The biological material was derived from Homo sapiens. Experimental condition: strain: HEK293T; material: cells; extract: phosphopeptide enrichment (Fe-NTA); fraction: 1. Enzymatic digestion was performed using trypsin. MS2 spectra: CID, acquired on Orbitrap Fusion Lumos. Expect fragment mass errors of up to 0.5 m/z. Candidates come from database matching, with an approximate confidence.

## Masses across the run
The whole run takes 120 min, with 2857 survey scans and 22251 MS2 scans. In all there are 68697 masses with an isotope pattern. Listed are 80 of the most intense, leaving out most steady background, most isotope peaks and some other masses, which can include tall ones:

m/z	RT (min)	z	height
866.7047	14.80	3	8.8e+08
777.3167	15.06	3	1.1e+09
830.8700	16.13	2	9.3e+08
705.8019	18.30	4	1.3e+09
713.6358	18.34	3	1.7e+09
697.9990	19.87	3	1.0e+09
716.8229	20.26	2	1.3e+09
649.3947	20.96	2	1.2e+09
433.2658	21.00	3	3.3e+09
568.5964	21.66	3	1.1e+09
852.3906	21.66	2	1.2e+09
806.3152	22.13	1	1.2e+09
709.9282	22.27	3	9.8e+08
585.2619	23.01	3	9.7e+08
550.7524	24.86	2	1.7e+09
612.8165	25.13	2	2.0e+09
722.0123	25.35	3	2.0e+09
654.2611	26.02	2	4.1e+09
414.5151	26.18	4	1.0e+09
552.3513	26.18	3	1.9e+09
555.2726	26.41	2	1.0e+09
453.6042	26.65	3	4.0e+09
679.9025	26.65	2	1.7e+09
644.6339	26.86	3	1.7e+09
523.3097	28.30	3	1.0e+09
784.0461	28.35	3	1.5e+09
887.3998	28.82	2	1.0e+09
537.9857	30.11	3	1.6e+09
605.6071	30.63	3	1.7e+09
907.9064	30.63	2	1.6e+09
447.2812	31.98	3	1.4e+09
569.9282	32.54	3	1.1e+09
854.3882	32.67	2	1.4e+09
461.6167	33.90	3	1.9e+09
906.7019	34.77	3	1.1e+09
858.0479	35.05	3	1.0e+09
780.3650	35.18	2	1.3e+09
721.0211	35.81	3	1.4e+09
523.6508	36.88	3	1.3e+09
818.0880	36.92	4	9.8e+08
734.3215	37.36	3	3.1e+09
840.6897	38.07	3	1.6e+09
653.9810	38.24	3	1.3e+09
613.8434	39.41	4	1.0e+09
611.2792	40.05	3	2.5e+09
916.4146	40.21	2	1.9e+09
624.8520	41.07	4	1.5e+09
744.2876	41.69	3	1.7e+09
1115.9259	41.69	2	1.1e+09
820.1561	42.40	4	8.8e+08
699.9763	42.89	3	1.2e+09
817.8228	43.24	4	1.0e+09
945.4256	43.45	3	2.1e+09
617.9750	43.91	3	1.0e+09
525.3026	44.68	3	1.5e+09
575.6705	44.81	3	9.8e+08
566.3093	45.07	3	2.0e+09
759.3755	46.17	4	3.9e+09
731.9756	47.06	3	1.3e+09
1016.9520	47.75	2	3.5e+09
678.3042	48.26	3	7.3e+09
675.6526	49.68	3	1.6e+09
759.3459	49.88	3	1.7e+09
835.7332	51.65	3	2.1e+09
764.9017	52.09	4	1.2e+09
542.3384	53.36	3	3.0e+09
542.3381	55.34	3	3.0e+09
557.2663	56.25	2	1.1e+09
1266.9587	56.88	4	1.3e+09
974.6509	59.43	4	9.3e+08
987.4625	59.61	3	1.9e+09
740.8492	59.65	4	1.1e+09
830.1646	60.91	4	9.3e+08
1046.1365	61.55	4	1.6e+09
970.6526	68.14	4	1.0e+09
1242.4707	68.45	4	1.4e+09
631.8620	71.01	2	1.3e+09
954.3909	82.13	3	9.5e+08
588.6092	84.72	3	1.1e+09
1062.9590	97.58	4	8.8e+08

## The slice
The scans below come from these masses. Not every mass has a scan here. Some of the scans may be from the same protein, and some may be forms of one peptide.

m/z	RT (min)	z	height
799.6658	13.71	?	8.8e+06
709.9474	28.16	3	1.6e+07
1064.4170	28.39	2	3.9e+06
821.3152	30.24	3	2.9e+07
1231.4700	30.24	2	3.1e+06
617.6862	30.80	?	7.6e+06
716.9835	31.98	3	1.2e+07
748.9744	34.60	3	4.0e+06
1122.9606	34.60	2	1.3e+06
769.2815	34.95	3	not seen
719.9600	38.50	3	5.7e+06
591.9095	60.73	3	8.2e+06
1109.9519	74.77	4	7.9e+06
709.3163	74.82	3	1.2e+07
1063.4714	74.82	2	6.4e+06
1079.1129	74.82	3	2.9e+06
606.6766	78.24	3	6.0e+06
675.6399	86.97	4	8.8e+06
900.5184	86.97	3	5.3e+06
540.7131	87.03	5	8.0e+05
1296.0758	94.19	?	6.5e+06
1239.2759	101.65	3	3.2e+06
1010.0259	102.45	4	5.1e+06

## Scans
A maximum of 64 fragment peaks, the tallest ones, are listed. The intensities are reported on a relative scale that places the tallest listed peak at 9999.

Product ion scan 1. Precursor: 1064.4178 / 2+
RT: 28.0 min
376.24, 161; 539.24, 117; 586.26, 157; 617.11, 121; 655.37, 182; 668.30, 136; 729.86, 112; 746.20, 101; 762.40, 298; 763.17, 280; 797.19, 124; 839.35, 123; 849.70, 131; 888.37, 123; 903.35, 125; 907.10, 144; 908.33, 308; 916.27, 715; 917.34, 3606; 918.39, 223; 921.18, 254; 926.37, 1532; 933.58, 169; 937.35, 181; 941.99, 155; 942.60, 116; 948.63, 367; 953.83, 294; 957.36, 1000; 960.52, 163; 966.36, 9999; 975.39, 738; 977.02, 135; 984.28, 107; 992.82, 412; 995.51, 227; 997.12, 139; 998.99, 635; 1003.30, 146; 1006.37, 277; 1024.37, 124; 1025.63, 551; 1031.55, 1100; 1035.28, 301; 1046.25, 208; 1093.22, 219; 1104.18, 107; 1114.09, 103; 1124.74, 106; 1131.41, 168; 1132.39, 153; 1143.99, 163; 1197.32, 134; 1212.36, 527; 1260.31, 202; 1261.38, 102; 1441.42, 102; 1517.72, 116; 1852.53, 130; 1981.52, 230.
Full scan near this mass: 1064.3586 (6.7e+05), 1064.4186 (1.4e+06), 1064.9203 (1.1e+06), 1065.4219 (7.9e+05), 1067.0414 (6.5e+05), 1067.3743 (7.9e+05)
Peptide: [TMT6plex]-ARES[Phospho]S[Phospho]DS[Phospho]EEEYK[TMT6plex]
Estimated confidence: highly likely
Protein: Histone-lysine N-methyltransferase SETD2 (SETD2, Q9BYW2)
Ions assigned: y5 = 926.37; y5-H2O = 908.33; b6 = 1035.28; y6-H3PO4 = 995.51; y6 = 1093.22; b4-H3PO4 = 655.37; b6-H3PO4 = 937.35; y1 = 376.24

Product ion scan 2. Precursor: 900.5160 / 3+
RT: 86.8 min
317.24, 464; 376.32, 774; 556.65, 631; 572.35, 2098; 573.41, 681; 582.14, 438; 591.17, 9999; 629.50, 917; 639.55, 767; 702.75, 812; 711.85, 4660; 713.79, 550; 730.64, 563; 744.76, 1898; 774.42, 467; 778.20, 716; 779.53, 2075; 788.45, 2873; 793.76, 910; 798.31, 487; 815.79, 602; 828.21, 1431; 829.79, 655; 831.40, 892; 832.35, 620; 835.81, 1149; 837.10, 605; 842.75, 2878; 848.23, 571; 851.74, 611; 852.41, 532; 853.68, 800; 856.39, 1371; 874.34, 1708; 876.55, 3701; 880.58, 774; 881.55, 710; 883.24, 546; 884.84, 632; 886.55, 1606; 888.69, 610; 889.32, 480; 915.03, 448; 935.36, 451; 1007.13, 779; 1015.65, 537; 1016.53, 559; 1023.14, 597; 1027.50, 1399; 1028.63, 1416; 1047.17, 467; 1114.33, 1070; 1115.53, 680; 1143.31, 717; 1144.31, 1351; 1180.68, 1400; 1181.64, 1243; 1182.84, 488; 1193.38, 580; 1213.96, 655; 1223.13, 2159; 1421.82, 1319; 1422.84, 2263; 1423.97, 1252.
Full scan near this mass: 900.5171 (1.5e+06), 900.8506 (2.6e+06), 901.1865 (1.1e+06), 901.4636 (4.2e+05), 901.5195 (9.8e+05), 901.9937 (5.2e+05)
Peptide: [TMT6plex]-SPSGPVK[TMT6plex]S[Phospho]PPLSPVGTTPVK[TMT6plex]
Estimated confidence: highly likely
Protein: Ashwin (C2orf49, Q9BVC5)
Ions assigned: b8-H3PO4++ = 591.17; y12++ = 711.85; b13-H2O++ = 876.55; b12-H3PO4++ = 788.45; y3 = 572.35; b11-H3PO4++ = 744.76; b8-H3PO4 = 1180.68; y8 = 1027.50; y12 = 1421.82; b8-H3PO4 isotope = 1181.64; b11++ = 793.76; y6 = 831.40; y1 = 376.32; b9-H3PO4++ = 639.55; y19-H3PO4++ = 1143.31; y3 isotope = 573.41; b17-H3PO4++ = 1015.65; y5 = 774.42; b1 = 317.24

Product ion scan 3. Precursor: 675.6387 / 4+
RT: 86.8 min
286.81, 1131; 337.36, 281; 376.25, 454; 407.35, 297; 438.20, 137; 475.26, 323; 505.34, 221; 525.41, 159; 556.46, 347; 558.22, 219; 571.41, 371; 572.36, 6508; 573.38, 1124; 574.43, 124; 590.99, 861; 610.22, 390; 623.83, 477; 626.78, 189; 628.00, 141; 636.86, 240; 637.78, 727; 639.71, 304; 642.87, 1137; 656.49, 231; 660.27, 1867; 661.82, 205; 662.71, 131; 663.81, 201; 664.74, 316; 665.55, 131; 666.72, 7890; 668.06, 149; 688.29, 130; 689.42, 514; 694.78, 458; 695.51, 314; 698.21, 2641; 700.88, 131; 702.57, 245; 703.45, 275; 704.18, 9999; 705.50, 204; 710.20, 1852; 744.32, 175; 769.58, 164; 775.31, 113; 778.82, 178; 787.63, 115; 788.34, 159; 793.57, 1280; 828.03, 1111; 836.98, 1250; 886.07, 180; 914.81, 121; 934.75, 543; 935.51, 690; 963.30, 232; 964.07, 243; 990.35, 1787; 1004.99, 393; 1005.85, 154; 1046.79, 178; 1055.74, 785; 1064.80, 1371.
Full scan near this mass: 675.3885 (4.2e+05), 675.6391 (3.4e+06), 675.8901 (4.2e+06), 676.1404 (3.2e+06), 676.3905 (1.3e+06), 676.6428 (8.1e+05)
The same neutral mass as scan 2, in a different charge state and at about the same time. Recurring here: scan 2's b11++, y1 and y3.
Peptide: [TMT6plex]-SPSGPVK[TMT6plex]S[Phospho]PPLSPVGTTPVK[TMT6plex]
Estimated confidence: highly likely
Protein: Ashwin (C2orf49, Q9BVC5)
Ions assigned: y3 = 572.36; b17++ = 1064.80; b11++ = 793.57; b12++ or b13-H3PO4++ = 836.98; y3++ = 286.81; y3 isotope = 573.38; b12-H2O++ = 828.03; b8-H3PO4++ = 590.99; y1 = 376.25; b7++ = 556.46; y2 = 475.26; y4++ = 337.36; y4-NH3 = 656.49; b4 = 558.22

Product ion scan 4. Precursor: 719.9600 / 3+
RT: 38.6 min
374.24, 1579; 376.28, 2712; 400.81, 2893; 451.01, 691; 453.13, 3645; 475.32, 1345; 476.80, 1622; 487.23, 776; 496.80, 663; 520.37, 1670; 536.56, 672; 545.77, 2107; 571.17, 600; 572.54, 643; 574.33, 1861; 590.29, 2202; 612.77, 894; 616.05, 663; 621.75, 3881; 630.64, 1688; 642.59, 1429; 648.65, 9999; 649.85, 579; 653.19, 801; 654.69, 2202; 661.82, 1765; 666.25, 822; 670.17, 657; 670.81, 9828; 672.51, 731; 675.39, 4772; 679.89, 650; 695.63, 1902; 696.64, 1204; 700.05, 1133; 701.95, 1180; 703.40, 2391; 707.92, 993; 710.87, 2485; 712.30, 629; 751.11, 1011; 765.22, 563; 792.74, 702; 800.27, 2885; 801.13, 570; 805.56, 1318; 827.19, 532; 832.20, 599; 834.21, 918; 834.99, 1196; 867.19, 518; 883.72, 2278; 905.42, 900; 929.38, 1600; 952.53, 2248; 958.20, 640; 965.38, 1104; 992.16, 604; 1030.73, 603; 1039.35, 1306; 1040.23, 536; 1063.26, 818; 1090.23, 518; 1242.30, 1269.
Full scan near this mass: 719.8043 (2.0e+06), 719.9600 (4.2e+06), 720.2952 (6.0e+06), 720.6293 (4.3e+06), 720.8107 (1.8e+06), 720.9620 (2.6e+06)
Peptide: [TMT6plex]-AAS[Phospho]PES[Phospho]ASST[Phospho]PESLQAR
Estimated confidence: about even
Competing matches: [TMT6plex]-AAS[Phospho]PES[Phospho]ASS[Phospho]TPESLQAR (about even)
The fragments leave the site open.
Protein: Centromere protein T (CENPT, Q96BT3)
Ions assigned (best match): y12-H3PO4++ = 648.65; b10-H2O++ = 670.81; y7++ = 400.81; y7 = 800.27; y6 = 703.40; b8++ = 545.77; y5 = 574.33; b10-H3PO4++ = 630.64; y16++ = 929.38; y3 = 374.24; b7-H3PO4 = 905.42; y4 = 487.23; b12++ = 792.74; b8-H3PO4++ = 496.80; y7 isotope = 801.13; b5 = 765.22; b8 = 1090.23

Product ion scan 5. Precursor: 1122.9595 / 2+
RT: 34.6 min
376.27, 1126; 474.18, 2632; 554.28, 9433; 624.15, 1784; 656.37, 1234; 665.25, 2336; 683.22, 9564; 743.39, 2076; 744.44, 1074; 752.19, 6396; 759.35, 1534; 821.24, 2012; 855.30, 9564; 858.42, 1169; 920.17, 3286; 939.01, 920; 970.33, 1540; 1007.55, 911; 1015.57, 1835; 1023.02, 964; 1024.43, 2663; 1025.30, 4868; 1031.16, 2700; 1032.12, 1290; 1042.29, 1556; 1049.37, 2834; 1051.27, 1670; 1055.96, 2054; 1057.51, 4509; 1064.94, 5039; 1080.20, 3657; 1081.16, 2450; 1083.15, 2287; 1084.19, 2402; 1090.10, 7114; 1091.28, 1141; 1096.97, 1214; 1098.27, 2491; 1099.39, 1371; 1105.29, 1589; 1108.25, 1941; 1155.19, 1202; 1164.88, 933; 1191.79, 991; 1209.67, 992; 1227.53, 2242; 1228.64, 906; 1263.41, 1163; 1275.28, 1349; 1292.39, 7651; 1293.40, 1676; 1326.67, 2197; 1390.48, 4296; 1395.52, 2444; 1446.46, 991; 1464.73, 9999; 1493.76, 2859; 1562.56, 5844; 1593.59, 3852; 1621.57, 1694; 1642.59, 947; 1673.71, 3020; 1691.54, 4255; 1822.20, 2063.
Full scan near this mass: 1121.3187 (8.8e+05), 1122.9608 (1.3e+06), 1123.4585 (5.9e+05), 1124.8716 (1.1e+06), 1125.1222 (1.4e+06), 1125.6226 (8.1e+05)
Peptide: [TMT6plex]-EDYDS[Phospho]VEQDGDEPGPQR
Estimated confidence: almost certain
Protein: RNA-binding protein 8A (RBM8A, Q9Y5S9)
Ions assigned: y6 = 683.22; y8 = 855.30; y5 = 554.28; b9-H3PO4 = 1292.39; b4 = 752.19; b11 = 1562.56; b9 = 1390.48; b12 = 1691.54; b12-H3PO4 = 1593.59; y15-H3PO4 = 1673.71; b7-H3PO4 = 1049.37; b2 = 474.18; y10 = 1098.27; y13-H3PO4 = 1395.52; y6-H2O = 665.25; y11 = 1227.53; y12 = 1326.67; b5-H3PO4 = 821.24; b9-H3PO4 isotope = 1293.40; y9 = 970.33; y10 isotope = 1099.39; y11 isotope = 1228.64

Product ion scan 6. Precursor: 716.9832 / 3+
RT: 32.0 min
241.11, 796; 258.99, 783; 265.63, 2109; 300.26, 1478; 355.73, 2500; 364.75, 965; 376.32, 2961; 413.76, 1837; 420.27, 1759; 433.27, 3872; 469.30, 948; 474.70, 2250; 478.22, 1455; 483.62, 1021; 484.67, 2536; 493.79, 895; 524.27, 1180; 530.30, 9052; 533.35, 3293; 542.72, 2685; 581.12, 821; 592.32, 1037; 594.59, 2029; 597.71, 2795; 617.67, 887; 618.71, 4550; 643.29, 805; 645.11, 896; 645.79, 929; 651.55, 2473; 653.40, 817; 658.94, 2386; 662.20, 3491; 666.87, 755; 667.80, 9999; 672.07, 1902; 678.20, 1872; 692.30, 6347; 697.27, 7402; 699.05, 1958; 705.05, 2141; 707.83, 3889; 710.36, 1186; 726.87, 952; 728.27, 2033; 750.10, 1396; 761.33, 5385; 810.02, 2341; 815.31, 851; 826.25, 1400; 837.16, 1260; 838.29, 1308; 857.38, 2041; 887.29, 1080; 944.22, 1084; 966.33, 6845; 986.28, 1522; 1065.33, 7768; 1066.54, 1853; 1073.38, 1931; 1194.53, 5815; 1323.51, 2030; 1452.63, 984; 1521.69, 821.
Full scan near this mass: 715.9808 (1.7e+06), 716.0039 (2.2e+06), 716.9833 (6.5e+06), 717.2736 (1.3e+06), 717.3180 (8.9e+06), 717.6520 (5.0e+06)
Peptide: [TMT6plex]-STC[Carbamidomethyl]GDSEVEEES[Phospho]PGK[TMT6plex]
Estimated confidence: almost certain
Protein: Bromodomain-containing protein 1 (BRD1, O95696)
Ions assigned: y3 = 530.30; b8 = 1065.33; y4 = 697.27; b7 = 966.33; b9 = 1194.53; b12-H3PO4++ = 761.33; y2 = 433.27; b10++ = 662.20; b8++ = 533.35; y1 = 376.32; b9++ = 597.71; y7++ = 542.72; y10-H3PO4++ = 651.55; b7-H2O++ = 474.70; y3++ = 265.63; y6-H3PO4 = 857.38; y5-H3PO4 = 728.27; b10 = 1323.51; y5++ = 413.76; y4-H3PO4++ = 300.26; y6++ = 478.22; y5 = 826.25; b14-H3PO4++ = 838.29; b8-H2O++ = 524.27; b14++ = 887.29; y8++ = 592.32; b7++ = 483.62; b11 = 1452.63; y5-H3PO4++ = 364.75; b11++ = 726.87; y7-H3PO4++ = 493.79; b10-H2O++ = 653.40

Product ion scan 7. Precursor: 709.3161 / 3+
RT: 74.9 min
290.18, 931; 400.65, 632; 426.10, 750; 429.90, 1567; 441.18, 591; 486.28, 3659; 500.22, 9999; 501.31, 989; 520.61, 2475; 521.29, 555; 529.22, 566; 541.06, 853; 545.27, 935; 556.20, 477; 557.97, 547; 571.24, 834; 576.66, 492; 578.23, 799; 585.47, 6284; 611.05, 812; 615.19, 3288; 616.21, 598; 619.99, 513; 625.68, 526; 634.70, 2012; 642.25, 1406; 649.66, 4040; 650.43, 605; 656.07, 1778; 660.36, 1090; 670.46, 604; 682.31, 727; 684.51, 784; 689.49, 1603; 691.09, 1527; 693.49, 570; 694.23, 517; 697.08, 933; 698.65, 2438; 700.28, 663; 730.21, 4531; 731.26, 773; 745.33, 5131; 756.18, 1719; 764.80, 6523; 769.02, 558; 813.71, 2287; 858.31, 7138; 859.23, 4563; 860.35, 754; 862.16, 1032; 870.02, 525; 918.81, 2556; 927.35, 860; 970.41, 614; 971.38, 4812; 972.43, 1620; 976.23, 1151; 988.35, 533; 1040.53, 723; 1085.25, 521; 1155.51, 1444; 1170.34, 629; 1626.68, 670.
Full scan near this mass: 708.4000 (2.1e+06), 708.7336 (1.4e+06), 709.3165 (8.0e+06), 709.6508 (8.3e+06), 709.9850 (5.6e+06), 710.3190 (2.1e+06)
Peptide: [TMT6plex]-AEDEALLS[Phospho]EEDDPIDR
Estimated confidence: almost certain
Protein: Neurogenic locus notch homolog protein 2 (NOTCH2, Q04721)
Ions assigned: y4 = 500.22; b6 = 858.31; b12-H3PO4++ = 764.80; b9-H3PO4++ = 585.47; b5 = 745.33; b7 = 971.38; y7 = 859.23; y6 = 730.21; b10-H3PO4++ = 649.66; b7++ or y8-NH3++ = 486.28; y5 = 615.19; b14++ = 918.81; b8-H3PO4++ = 520.61; b10++ = 698.65; b12++ or b13-H3PO4++ = 813.71; y10++ or b9++ = 634.70; b11++ = 756.18; b7 isotope = 972.43; y11++ = 691.09; y11-H3PO4++ = 642.25; b15++ = 976.23; b13++ = 862.16; y4 isotope = 501.31; b3 = 545.27; y2 = 290.18; b15-H3PO4++ = 927.35; y9++ = 578.23; y6 isotope = 731.26; y7 isotope = 860.35; y11-H2O++ = 682.31; b8-H3PO4 = 1040.53; b12 = 1626.68; y10-H3PO4 = 1170.34; y5 isotope = 616.21; y9-H3PO4++ = 529.22; y8 = 988.35; b14-H3PO4++ = 870.02

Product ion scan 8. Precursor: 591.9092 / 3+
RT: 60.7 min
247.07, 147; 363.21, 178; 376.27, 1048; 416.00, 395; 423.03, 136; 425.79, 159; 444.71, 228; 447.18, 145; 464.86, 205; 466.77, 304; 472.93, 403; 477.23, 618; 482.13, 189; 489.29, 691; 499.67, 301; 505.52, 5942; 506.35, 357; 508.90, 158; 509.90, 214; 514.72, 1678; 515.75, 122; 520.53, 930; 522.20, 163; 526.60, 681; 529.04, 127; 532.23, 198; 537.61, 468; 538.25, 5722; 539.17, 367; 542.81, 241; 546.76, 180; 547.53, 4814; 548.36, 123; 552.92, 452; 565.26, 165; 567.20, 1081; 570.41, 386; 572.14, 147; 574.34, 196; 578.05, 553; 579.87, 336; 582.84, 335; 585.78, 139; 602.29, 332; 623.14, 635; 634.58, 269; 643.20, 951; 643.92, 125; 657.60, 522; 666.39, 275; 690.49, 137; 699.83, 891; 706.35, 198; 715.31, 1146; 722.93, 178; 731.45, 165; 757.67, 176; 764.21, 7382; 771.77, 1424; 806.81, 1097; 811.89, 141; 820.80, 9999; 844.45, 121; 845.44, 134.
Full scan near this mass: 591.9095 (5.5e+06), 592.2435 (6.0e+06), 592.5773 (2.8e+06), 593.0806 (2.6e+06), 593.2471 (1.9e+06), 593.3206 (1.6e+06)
Peptide: [TMT6plex]-VHGEPTS[Phospho]DLS[Phospho]DID
Estimated confidence: more likely than not
Competing matches: [TMT6plex]-VHGEPT[Phospho]SDLS[Phospho]DID (less likely)
The fragments leave the site open.
Protein: Bromodomain-containing protein 1 (BRD1, O95696)
Ions assigned (best match): b12++ = 820.80; b11++ = 764.21; b12-H3PO4++ = 771.77; b11-H3PO4++ = 715.31; b8++ = 567.20

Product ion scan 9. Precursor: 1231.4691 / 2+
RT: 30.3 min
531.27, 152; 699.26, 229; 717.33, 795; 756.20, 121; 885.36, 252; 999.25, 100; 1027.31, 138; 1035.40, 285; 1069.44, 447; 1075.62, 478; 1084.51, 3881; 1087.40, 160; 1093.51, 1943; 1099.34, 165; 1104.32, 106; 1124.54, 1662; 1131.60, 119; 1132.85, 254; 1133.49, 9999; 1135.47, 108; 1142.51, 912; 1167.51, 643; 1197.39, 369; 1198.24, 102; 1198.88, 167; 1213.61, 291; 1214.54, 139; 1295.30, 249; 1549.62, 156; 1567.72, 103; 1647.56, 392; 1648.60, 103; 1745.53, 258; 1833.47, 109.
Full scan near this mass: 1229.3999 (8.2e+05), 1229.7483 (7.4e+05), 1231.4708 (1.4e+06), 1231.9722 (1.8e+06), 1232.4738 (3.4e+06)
Peptide: [TMT6plex]-RQEIES[Phospho]DS[Phospho]ES[Phospho]DGELQDR
Estimated confidence: highly likely
Protein: Histone-lysine N-methyltransferase SETD2 (SETD2, Q9BYW2)
Ions assigned: y6 = 717.33; b7 = 1167.51; b7-H3PO4 = 1069.44; b11-H3PO4 = 1647.56; y10-H3PO4 = 1197.39; b6-NH3 = 1035.40; b11 = 1745.53; b5 = 885.36; y10 = 1295.30; y6-H2O = 699.26; y4 = 531.27; b11-H3PO4 isotope = 1648.60; y10-H3PO4 isotope = 1198.24

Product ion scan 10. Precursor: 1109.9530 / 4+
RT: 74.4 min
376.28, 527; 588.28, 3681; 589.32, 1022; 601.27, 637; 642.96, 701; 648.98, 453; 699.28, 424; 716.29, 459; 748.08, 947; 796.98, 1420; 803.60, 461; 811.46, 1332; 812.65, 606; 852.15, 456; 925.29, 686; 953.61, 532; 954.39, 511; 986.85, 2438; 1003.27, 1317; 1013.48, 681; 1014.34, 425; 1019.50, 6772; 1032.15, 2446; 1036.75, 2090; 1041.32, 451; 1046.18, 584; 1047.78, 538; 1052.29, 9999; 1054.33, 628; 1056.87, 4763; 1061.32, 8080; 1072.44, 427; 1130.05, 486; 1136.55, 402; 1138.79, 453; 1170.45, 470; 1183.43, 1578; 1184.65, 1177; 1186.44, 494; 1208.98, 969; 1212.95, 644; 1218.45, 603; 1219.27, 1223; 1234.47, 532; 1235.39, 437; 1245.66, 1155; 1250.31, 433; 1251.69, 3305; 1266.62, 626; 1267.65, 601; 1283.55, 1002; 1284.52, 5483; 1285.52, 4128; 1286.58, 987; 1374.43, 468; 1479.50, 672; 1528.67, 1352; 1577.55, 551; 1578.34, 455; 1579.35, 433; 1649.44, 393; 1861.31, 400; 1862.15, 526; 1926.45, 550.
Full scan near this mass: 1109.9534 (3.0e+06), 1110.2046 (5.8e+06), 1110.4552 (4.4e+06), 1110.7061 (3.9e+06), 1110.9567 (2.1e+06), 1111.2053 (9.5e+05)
Peptide: [TMT6plex]-LEEPINEETPS[Phospho]QDEEEGVS[Phospho]DVES[Phospho]ERS[Phospho]QEQPDK[TMT6plex]
Estimated confidence: more likely than not
Competing matches: [TMT6plex]-LEEPINEET[Phospho]PS[Phospho]QDEEEGVSDVES[Phospho]ERS[Phospho]QEQPDK[TMT6plex] (less likely)
The fragments leave the site open.
Protein: Histone-lysine N-methyltransferase SETD2 (SETD2, Q9BYW2), if the peptide is right
Ions assigned (best match): y22+++ = 1019.50; b9 = 1284.52; b9 isotope = 1285.52; y3 = 588.28; b19++ = 1251.69; y22-H3PO4+++ = 986.85; b8 = 1183.43; y10++ or y17+++ = 796.98; y22++ = 1528.67; b5 = 811.46; y14-H3PO4++ = 1003.27; y3 isotope = 589.32; y10-H3PO4++ or y16-NH3+++ = 748.08; b6 = 925.29; y22-H3PO4++ = 1479.50; b3 = 601.27; b7 = 1054.33; b9-H2O = 1266.62; b5 isotope = 812.65; b9-H2O isotope = 1267.65; y1 = 376.28; y16++ = 1130.05; y4 = 716.29; y8++ = 648.98; y4-NH3 = 699.28

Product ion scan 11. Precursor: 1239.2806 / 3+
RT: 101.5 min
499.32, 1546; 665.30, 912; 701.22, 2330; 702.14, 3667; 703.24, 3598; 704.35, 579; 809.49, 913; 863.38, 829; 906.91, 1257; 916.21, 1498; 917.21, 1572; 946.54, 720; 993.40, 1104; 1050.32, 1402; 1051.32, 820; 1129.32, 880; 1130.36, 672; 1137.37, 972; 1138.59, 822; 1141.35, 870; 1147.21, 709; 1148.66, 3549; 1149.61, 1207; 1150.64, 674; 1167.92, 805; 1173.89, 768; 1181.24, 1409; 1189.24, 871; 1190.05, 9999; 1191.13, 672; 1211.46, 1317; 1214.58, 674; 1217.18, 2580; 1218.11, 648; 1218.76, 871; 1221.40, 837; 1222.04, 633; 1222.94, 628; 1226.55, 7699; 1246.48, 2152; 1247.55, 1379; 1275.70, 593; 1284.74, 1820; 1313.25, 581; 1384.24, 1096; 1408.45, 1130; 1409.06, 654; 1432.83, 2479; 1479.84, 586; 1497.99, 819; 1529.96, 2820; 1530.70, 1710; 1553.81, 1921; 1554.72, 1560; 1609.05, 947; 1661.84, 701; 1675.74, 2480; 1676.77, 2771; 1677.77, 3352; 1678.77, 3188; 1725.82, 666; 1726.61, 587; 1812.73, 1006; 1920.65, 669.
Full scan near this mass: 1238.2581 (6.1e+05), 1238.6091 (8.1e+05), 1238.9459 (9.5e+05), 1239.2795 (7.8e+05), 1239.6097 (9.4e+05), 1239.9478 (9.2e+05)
Peptide: [TMT6plex]-VGLPS[Phospho]PSSLVPGSSSQLSGN[Deamidated]GNSGTSGPSGSTTSK[TMT6plex] isolated at M+1
Estimated confidence: about even
Competing matches: [TMT6plex]-VGLPS[Phospho]PSSLVPGSSSQLSGNGNSGTSGPSGSTTSK[TMT6plex] isolated at M+2 (less likely); [TMT6plex]-VGLPS[Phospho]PSSLVPGSSSQLSGNGN[Deamidated]SGTSGPSGSTTSK[TMT6plex] isolated at M+1 (less likely)
Either deamidation, or the instrument picked a heavier isotope.
Protein: Integrator complex subunit 12 (INTS12, Q96CB8), if the peptide is right
Ions assigned (best match): b24-H3PO4++ = 1190.05; y25-NH3++ or y25-H2O++ = 1226.55; b10-H3PO4 = 1148.66; b10 = 1246.48; y15 = 1553.81; y26++ = 1284.74; y15 isotope = 1554.72; b3 = 499.32; y9 = 1050.32; b10 isotope = 1247.55; y18++ = 906.91; b10-H3PO4 isotope = 1149.61; y8 = 993.40; y18 = 1812.73; y10 = 1137.37; y32++ = 1609.05; y6 = 809.49; y4 = 665.30; y17++ = 863.38; y9 isotope = 1051.32; b18-H3PO4++ = 946.54; b15 = 1661.84; y17 = 1725.82; y26-H2O++ = 1275.70

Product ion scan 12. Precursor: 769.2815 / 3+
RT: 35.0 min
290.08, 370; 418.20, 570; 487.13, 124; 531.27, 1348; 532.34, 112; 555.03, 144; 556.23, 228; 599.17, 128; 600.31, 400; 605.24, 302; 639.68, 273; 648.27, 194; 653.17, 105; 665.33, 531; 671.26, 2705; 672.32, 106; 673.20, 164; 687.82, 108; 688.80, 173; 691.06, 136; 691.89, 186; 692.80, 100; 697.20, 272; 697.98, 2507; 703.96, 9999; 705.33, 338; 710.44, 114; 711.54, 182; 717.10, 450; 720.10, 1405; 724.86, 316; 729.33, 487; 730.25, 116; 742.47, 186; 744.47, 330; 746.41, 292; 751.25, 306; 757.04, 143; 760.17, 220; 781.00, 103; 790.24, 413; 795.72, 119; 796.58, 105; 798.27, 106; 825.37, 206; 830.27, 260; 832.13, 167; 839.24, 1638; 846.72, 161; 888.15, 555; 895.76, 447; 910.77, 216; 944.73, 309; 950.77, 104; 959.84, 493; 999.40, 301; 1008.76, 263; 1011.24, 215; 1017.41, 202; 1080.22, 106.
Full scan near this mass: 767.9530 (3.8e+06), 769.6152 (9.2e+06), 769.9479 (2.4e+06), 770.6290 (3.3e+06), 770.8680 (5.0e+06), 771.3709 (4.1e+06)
Compared with scan 9, the neutral mass is about 156.10 Da lighter. The peaks in common include that scan's y4. Shifted by that mass: that scan's b5 to 729.33 (b4 here), b7 to 1011.24 (b6 here).
Peptide: [TMT6plex]-QEIES[Phospho]DS[Phospho]ES[Phospho]DGELQDR
Estimated confidence: highly likely
Protein: Histone-lysine N-methyltransferase SETD2 (SETD2, Q9BYW2)
Ions assigned: b12-H3PO4++ = 839.24; y4 = 531.27; y3 = 418.20; b12++ = 888.15; b14-H3PO4++ = 959.84; b4 = 729.33; b13-H3PO4++ = 895.76; b3 = 600.31; y2 = 290.08; b13++ = 944.73; b8-H3PO4++ = 605.24; y8 = 999.40; b10-H3PO4++ = 746.41; b14++ = 1008.76; b6 = 1011.24; b15-H3PO4++ = 1017.41; b4 isotope = 730.25; y4 isotope = 532.34

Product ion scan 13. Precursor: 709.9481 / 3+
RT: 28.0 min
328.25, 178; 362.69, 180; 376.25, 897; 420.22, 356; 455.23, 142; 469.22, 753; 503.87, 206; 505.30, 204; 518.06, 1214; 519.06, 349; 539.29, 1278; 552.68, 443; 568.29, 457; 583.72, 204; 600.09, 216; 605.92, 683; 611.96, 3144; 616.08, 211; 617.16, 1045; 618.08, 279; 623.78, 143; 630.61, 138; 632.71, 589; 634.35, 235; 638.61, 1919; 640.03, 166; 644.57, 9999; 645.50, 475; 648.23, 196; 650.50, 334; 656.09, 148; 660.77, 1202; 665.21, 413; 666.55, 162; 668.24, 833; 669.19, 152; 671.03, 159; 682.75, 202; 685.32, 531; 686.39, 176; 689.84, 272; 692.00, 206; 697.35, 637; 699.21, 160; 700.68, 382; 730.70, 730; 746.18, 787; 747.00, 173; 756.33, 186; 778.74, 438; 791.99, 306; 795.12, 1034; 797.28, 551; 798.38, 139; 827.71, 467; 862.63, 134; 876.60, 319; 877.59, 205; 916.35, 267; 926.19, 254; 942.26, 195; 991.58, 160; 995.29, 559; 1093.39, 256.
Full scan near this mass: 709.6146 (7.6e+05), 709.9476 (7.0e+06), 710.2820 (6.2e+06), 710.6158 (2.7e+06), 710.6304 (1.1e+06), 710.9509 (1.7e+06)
Peptide: [TMT6plex]-ARES[Phospho]S[Phospho]DS[Phospho]EEEYK[TMT6plex]
Estimated confidence: highly likely
Protein: Histone-lysine N-methyltransferase SETD2 (SETD2, Q9BYW2)
Ions assigned: y2 = 539.29; b6++ = 518.06; b8-H3PO4++ = 617.16; b10++ = 795.12; y1 = 376.25; y3 = 668.24; b10-H3PO4++ = 746.18; b6-H3PO4++ = 469.22; b9++ = 730.70; y4 = 797.28; b3-H2O = 568.29; b7-H3PO4++ = 552.68; y6 = 1093.39; y3 isotope = 669.19; y4 isotope = 798.38

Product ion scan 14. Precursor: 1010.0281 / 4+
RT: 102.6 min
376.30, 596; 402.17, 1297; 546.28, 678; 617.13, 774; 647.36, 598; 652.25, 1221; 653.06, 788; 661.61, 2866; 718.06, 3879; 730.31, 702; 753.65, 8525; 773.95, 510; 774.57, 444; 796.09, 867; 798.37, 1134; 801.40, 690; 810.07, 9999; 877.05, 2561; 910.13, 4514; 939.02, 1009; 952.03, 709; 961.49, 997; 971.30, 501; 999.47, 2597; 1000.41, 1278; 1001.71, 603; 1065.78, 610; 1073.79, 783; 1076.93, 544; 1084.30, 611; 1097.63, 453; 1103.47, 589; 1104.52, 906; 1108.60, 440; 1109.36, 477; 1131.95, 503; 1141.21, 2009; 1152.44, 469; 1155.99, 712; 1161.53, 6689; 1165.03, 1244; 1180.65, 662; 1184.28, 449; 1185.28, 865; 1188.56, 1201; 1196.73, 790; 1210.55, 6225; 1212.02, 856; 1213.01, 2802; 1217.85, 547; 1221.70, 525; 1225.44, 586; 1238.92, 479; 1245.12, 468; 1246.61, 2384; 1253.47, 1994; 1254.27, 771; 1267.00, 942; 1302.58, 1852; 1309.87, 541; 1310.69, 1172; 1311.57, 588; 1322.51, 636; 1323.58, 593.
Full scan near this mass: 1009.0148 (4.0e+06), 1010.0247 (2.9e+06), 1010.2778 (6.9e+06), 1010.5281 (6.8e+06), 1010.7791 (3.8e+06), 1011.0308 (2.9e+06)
Peptide: [TMT6plex]-GDPQQQSITHIAIPQEAYNAVHVSGS[Phospho]PTALAAVK[TMT6plex]
Estimated confidence: highly likely
Competing matches: [TMT6plex]-GDPQQQSITHIAIPQEAYNAVHVS[Phospho]GSPTALAAVK[TMT6plex] (less likely)
The fragments leave the site open.
Protein: Transcriptional regulator QRICH1 (QRICH1, Q2TAL8)
Ions assigned (best match): b13++ or y15-H3PO4++ = 810.07; b12++ = 753.65; y20++ or b19++ = 1161.53; y21++ = 1210.55; b23+++ = 910.13; b11++ = 718.06; b10++ = 661.61; y8 = 999.47; b22+++ = 877.05; b21++ = 1246.61; b30+++ = 1141.21; y23-H3PO4++ = 1253.47; y23++ = 1302.58; b2 = 402.17; y8 isotope = 1000.41; y11 = 1310.69; b24+++ = 939.02; y22++ = 1267.00; b18++ = 1104.52; b20++ = 1196.73; y3 = 546.28; y1 = 376.30; y11 isotope = 1311.57; y22-H3PO4++ = 1217.85; y24-H3PO4++ = 1309.87; y19++ = 1097.63

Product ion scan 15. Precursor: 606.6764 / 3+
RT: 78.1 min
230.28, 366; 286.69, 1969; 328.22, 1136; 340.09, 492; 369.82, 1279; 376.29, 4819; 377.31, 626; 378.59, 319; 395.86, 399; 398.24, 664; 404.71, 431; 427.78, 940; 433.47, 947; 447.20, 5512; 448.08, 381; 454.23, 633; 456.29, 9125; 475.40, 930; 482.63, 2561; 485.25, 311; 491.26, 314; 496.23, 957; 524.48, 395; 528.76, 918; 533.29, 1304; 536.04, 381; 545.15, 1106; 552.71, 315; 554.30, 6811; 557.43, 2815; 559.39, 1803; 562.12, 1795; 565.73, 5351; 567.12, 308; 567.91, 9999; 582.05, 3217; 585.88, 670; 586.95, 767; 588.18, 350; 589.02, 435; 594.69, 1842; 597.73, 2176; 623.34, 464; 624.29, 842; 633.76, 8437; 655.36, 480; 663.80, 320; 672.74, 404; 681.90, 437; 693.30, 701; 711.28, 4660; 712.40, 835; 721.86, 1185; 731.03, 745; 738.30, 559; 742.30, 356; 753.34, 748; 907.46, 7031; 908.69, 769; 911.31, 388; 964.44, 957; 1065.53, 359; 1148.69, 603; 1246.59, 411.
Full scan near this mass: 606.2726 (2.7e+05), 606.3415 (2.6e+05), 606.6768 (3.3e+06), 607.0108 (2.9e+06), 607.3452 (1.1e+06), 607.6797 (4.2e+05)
Relative to scan 3, this peptide measures about 881.52 Da lighter. Shared peaks include scan 3's y1, y2 and y3++.
Peptide: [TMT6plex]-SPPLSPVGTT[Phospho]PVK[TMT6plex]
Estimated confidence: almost certain
Protein: Ashwin (C2orf49, Q9BVC5)
Ions assigned: y6++ = 456.29; b7 = 907.46; y8++ or y3-H2O = 554.30; y6-H2O++ = 447.20; y1 = 376.29; b5 = 711.28; b8++ = 482.63; y9++ = 597.73; y3++ = 286.69; b9++ = 533.29; b12++ = 721.86; y4-H3PO4++ = 328.22; y8-H2O++ = 545.15; b8 = 964.44; y5++ = 427.78; y2 = 475.40; b4 = 624.29; b5 isotope = 712.40; y4 = 753.34; b5-H2O = 693.30; b7++ = 454.23; b10-H3PO4 = 1148.69; y4-H3PO4 = 655.36; b11-H3PO4++ = 623.34; b6++ = 404.71; b10 = 1246.59; y6 = 911.31; b9 = 1065.53; y5-H3PO4++ = 378.59

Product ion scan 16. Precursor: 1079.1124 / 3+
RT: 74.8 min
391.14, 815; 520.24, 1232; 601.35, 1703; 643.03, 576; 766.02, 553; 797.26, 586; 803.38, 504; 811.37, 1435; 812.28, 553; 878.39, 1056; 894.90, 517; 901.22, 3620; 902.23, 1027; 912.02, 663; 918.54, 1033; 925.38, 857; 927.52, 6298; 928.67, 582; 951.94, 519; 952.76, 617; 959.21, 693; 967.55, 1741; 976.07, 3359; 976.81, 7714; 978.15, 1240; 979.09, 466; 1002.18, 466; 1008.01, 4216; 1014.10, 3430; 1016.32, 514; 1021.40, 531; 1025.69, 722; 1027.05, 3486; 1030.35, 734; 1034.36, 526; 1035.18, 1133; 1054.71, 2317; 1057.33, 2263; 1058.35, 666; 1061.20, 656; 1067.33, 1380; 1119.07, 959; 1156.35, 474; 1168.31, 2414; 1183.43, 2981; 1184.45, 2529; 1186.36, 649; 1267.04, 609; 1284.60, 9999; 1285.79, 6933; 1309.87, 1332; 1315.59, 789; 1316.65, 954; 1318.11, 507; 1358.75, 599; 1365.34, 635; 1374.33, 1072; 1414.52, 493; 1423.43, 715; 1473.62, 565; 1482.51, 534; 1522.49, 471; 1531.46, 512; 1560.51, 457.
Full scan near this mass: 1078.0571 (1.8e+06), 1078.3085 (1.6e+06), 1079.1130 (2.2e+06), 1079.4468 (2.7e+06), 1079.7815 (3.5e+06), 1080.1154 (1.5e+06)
Peptide: [TMT6plex]-LEEPINEETPS[Phospho]QDEEEGVS[Phospho]DVESER
Estimated confidence: highly likely
Competing matches: [TMT6plex]-LEEPINEETPS[Phospho]QDEEEGVSDVES[Phospho]ER (less likely)
The fragments leave the site open.
Protein: Histone-lysine N-methyltransferase SETD2 (SETD2, Q9BYW2)
Ions assigned (best match): b9 = 1284.60; b9 isotope = 1285.79; y16-H3PO4++ or y15++ = 927.52; y7 = 901.22; y17++ = 1027.05; y16++ = 976.07; b8 = 1183.43; b8 isotope = 1184.45; b18++ or y10-H2O = 1168.31; b7 = 1054.71; y9 = 1057.33; y16-H2O++ = 967.55; b3 = 601.35; b5 = 811.37; y17-H3PO4++ = 978.15; y4 = 520.24; b22-H3PO4++ = 1374.33; y7 isotope = 902.23; b6 = 925.38; y3 = 391.14; y11 = 1315.59; y9 isotope = 1058.35; b14-H3PO4++ = 912.02; y10 = 1186.36; b21++ = 1358.75; b5 isotope = 812.28; b14-H2O++ = 951.94; b15-H2O++ = 1016.32; y22++ = 1318.11; y7-H3PO4 = 803.38

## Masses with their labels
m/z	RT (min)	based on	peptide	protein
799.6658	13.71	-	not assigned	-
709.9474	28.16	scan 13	[TMT6plex]-ARES[Phospho]S[Phospho]DS[Phospho]EEEYK[TMT6plex]	SETD2
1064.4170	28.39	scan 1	[TMT6plex]-ARES[Phospho]S[Phospho]DS[Phospho]EEEYK[TMT6plex]	SETD2
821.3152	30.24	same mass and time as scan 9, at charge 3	[TMT6plex]-RQEIES[Phospho]DS[Phospho]ES[Phospho]DGELQDR	SETD2
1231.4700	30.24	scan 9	[TMT6plex]-RQEIES[Phospho]DS[Phospho]ES[Phospho]DGELQDR	SETD2
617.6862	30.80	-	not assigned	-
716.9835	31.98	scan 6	[TMT6plex]-STC[Carbamidomethyl]GDSEVEEES[Phospho]PGK[TMT6plex]	BRD1
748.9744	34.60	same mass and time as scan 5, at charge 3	[TMT6plex]-EDYDS[Phospho]VEQDGDEPGPQR	RBM8A
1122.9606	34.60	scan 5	[TMT6plex]-EDYDS[Phospho]VEQDGDEPGPQR	RBM8A
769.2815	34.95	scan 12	[TMT6plex]-QEIES[Phospho]DS[Phospho]ES[Phospho]DGELQDR	SETD2
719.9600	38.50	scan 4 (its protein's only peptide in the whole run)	[TMT6plex]-AAS[Phospho]PES[Phospho]ASST[Phospho]PESLQAR (site uncertain)	CENPT (rests on one peptide)
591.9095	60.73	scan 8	[TMT6plex]-VHGEPTS[Phospho]DLS[Phospho]DID (site uncertain)	BRD1
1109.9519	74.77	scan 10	[TMT6plex]-LEEPINEETPS[Phospho]QDEEEGVS[Phospho]DVES[Phospho]ERS[Phospho]QEQPDK[TMT6plex] (uncertain)	SETD2, if the peptide is right
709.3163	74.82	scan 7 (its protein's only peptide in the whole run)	[TMT6plex]-AEDEALLS[Phospho]EEDDPIDR	NOTCH2 (rests on one peptide)
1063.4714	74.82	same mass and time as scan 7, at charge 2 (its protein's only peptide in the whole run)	[TMT6plex]-AEDEALLS[Phospho]EEDDPIDR	NOTCH2 (rests on one peptide)
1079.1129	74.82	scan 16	[TMT6plex]-LEEPINEETPS[Phospho]QDEEEGVS[Phospho]DVESER (site uncertain)	SETD2
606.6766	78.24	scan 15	[TMT6plex]-SPPLSPVGTT[Phospho]PVK[TMT6plex]	C2orf49
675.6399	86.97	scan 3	[TMT6plex]-SPSGPVK[TMT6plex]S[Phospho]PPLSPVGTTPVK[TMT6plex]	C2orf49
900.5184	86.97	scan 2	[TMT6plex]-SPSGPVK[TMT6plex]S[Phospho]PPLSPVGTTPVK[TMT6plex]	C2orf49
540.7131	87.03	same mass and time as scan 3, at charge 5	[TMT6plex]-SPSGPVK[TMT6plex]S[Phospho]PPLSPVGTTPVK[TMT6plex]	C2orf49
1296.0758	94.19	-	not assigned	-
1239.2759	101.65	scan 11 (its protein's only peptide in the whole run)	[TMT6plex]-VGLPS[Phospho]PSSLVPGSSSQLSGN[Deamidated]GNSGTSGPSGSTTSK[TMT6plex] isolated at M+1 (only a guess)	INTS12, if the peptide is right (rests on one peptide)
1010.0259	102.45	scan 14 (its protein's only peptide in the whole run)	[TMT6plex]-GDPQQQSITHIAIPQEAYNAVHVSGS[Phospho]PTALAAVK[TMT6plex] (site uncertain)	QRICH1 (rests on one peptide)

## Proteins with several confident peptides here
- Scans 1, 9, 12, 13 and 16: 4 peptides of Histone-lysine N-methyltransferase SETD2 (SETD2, Q9BYW2). These scans cover residues 455-466, 1408-1424 and 1970-1994 of its 2564 residues. Scan 10 may belong here too.
- Scans 2, 3 and 15: 2 peptides of Ashwin (C2orf49, Q9BVC5). These scans cover residues 182-201 of its 232 residues.
- Scans 6 and 8: 2 peptides of Bromodomain-containing protein 1 (BRD1, O95696). These scans cover residues 803-817 and 1046-1058 of its 1058 residues.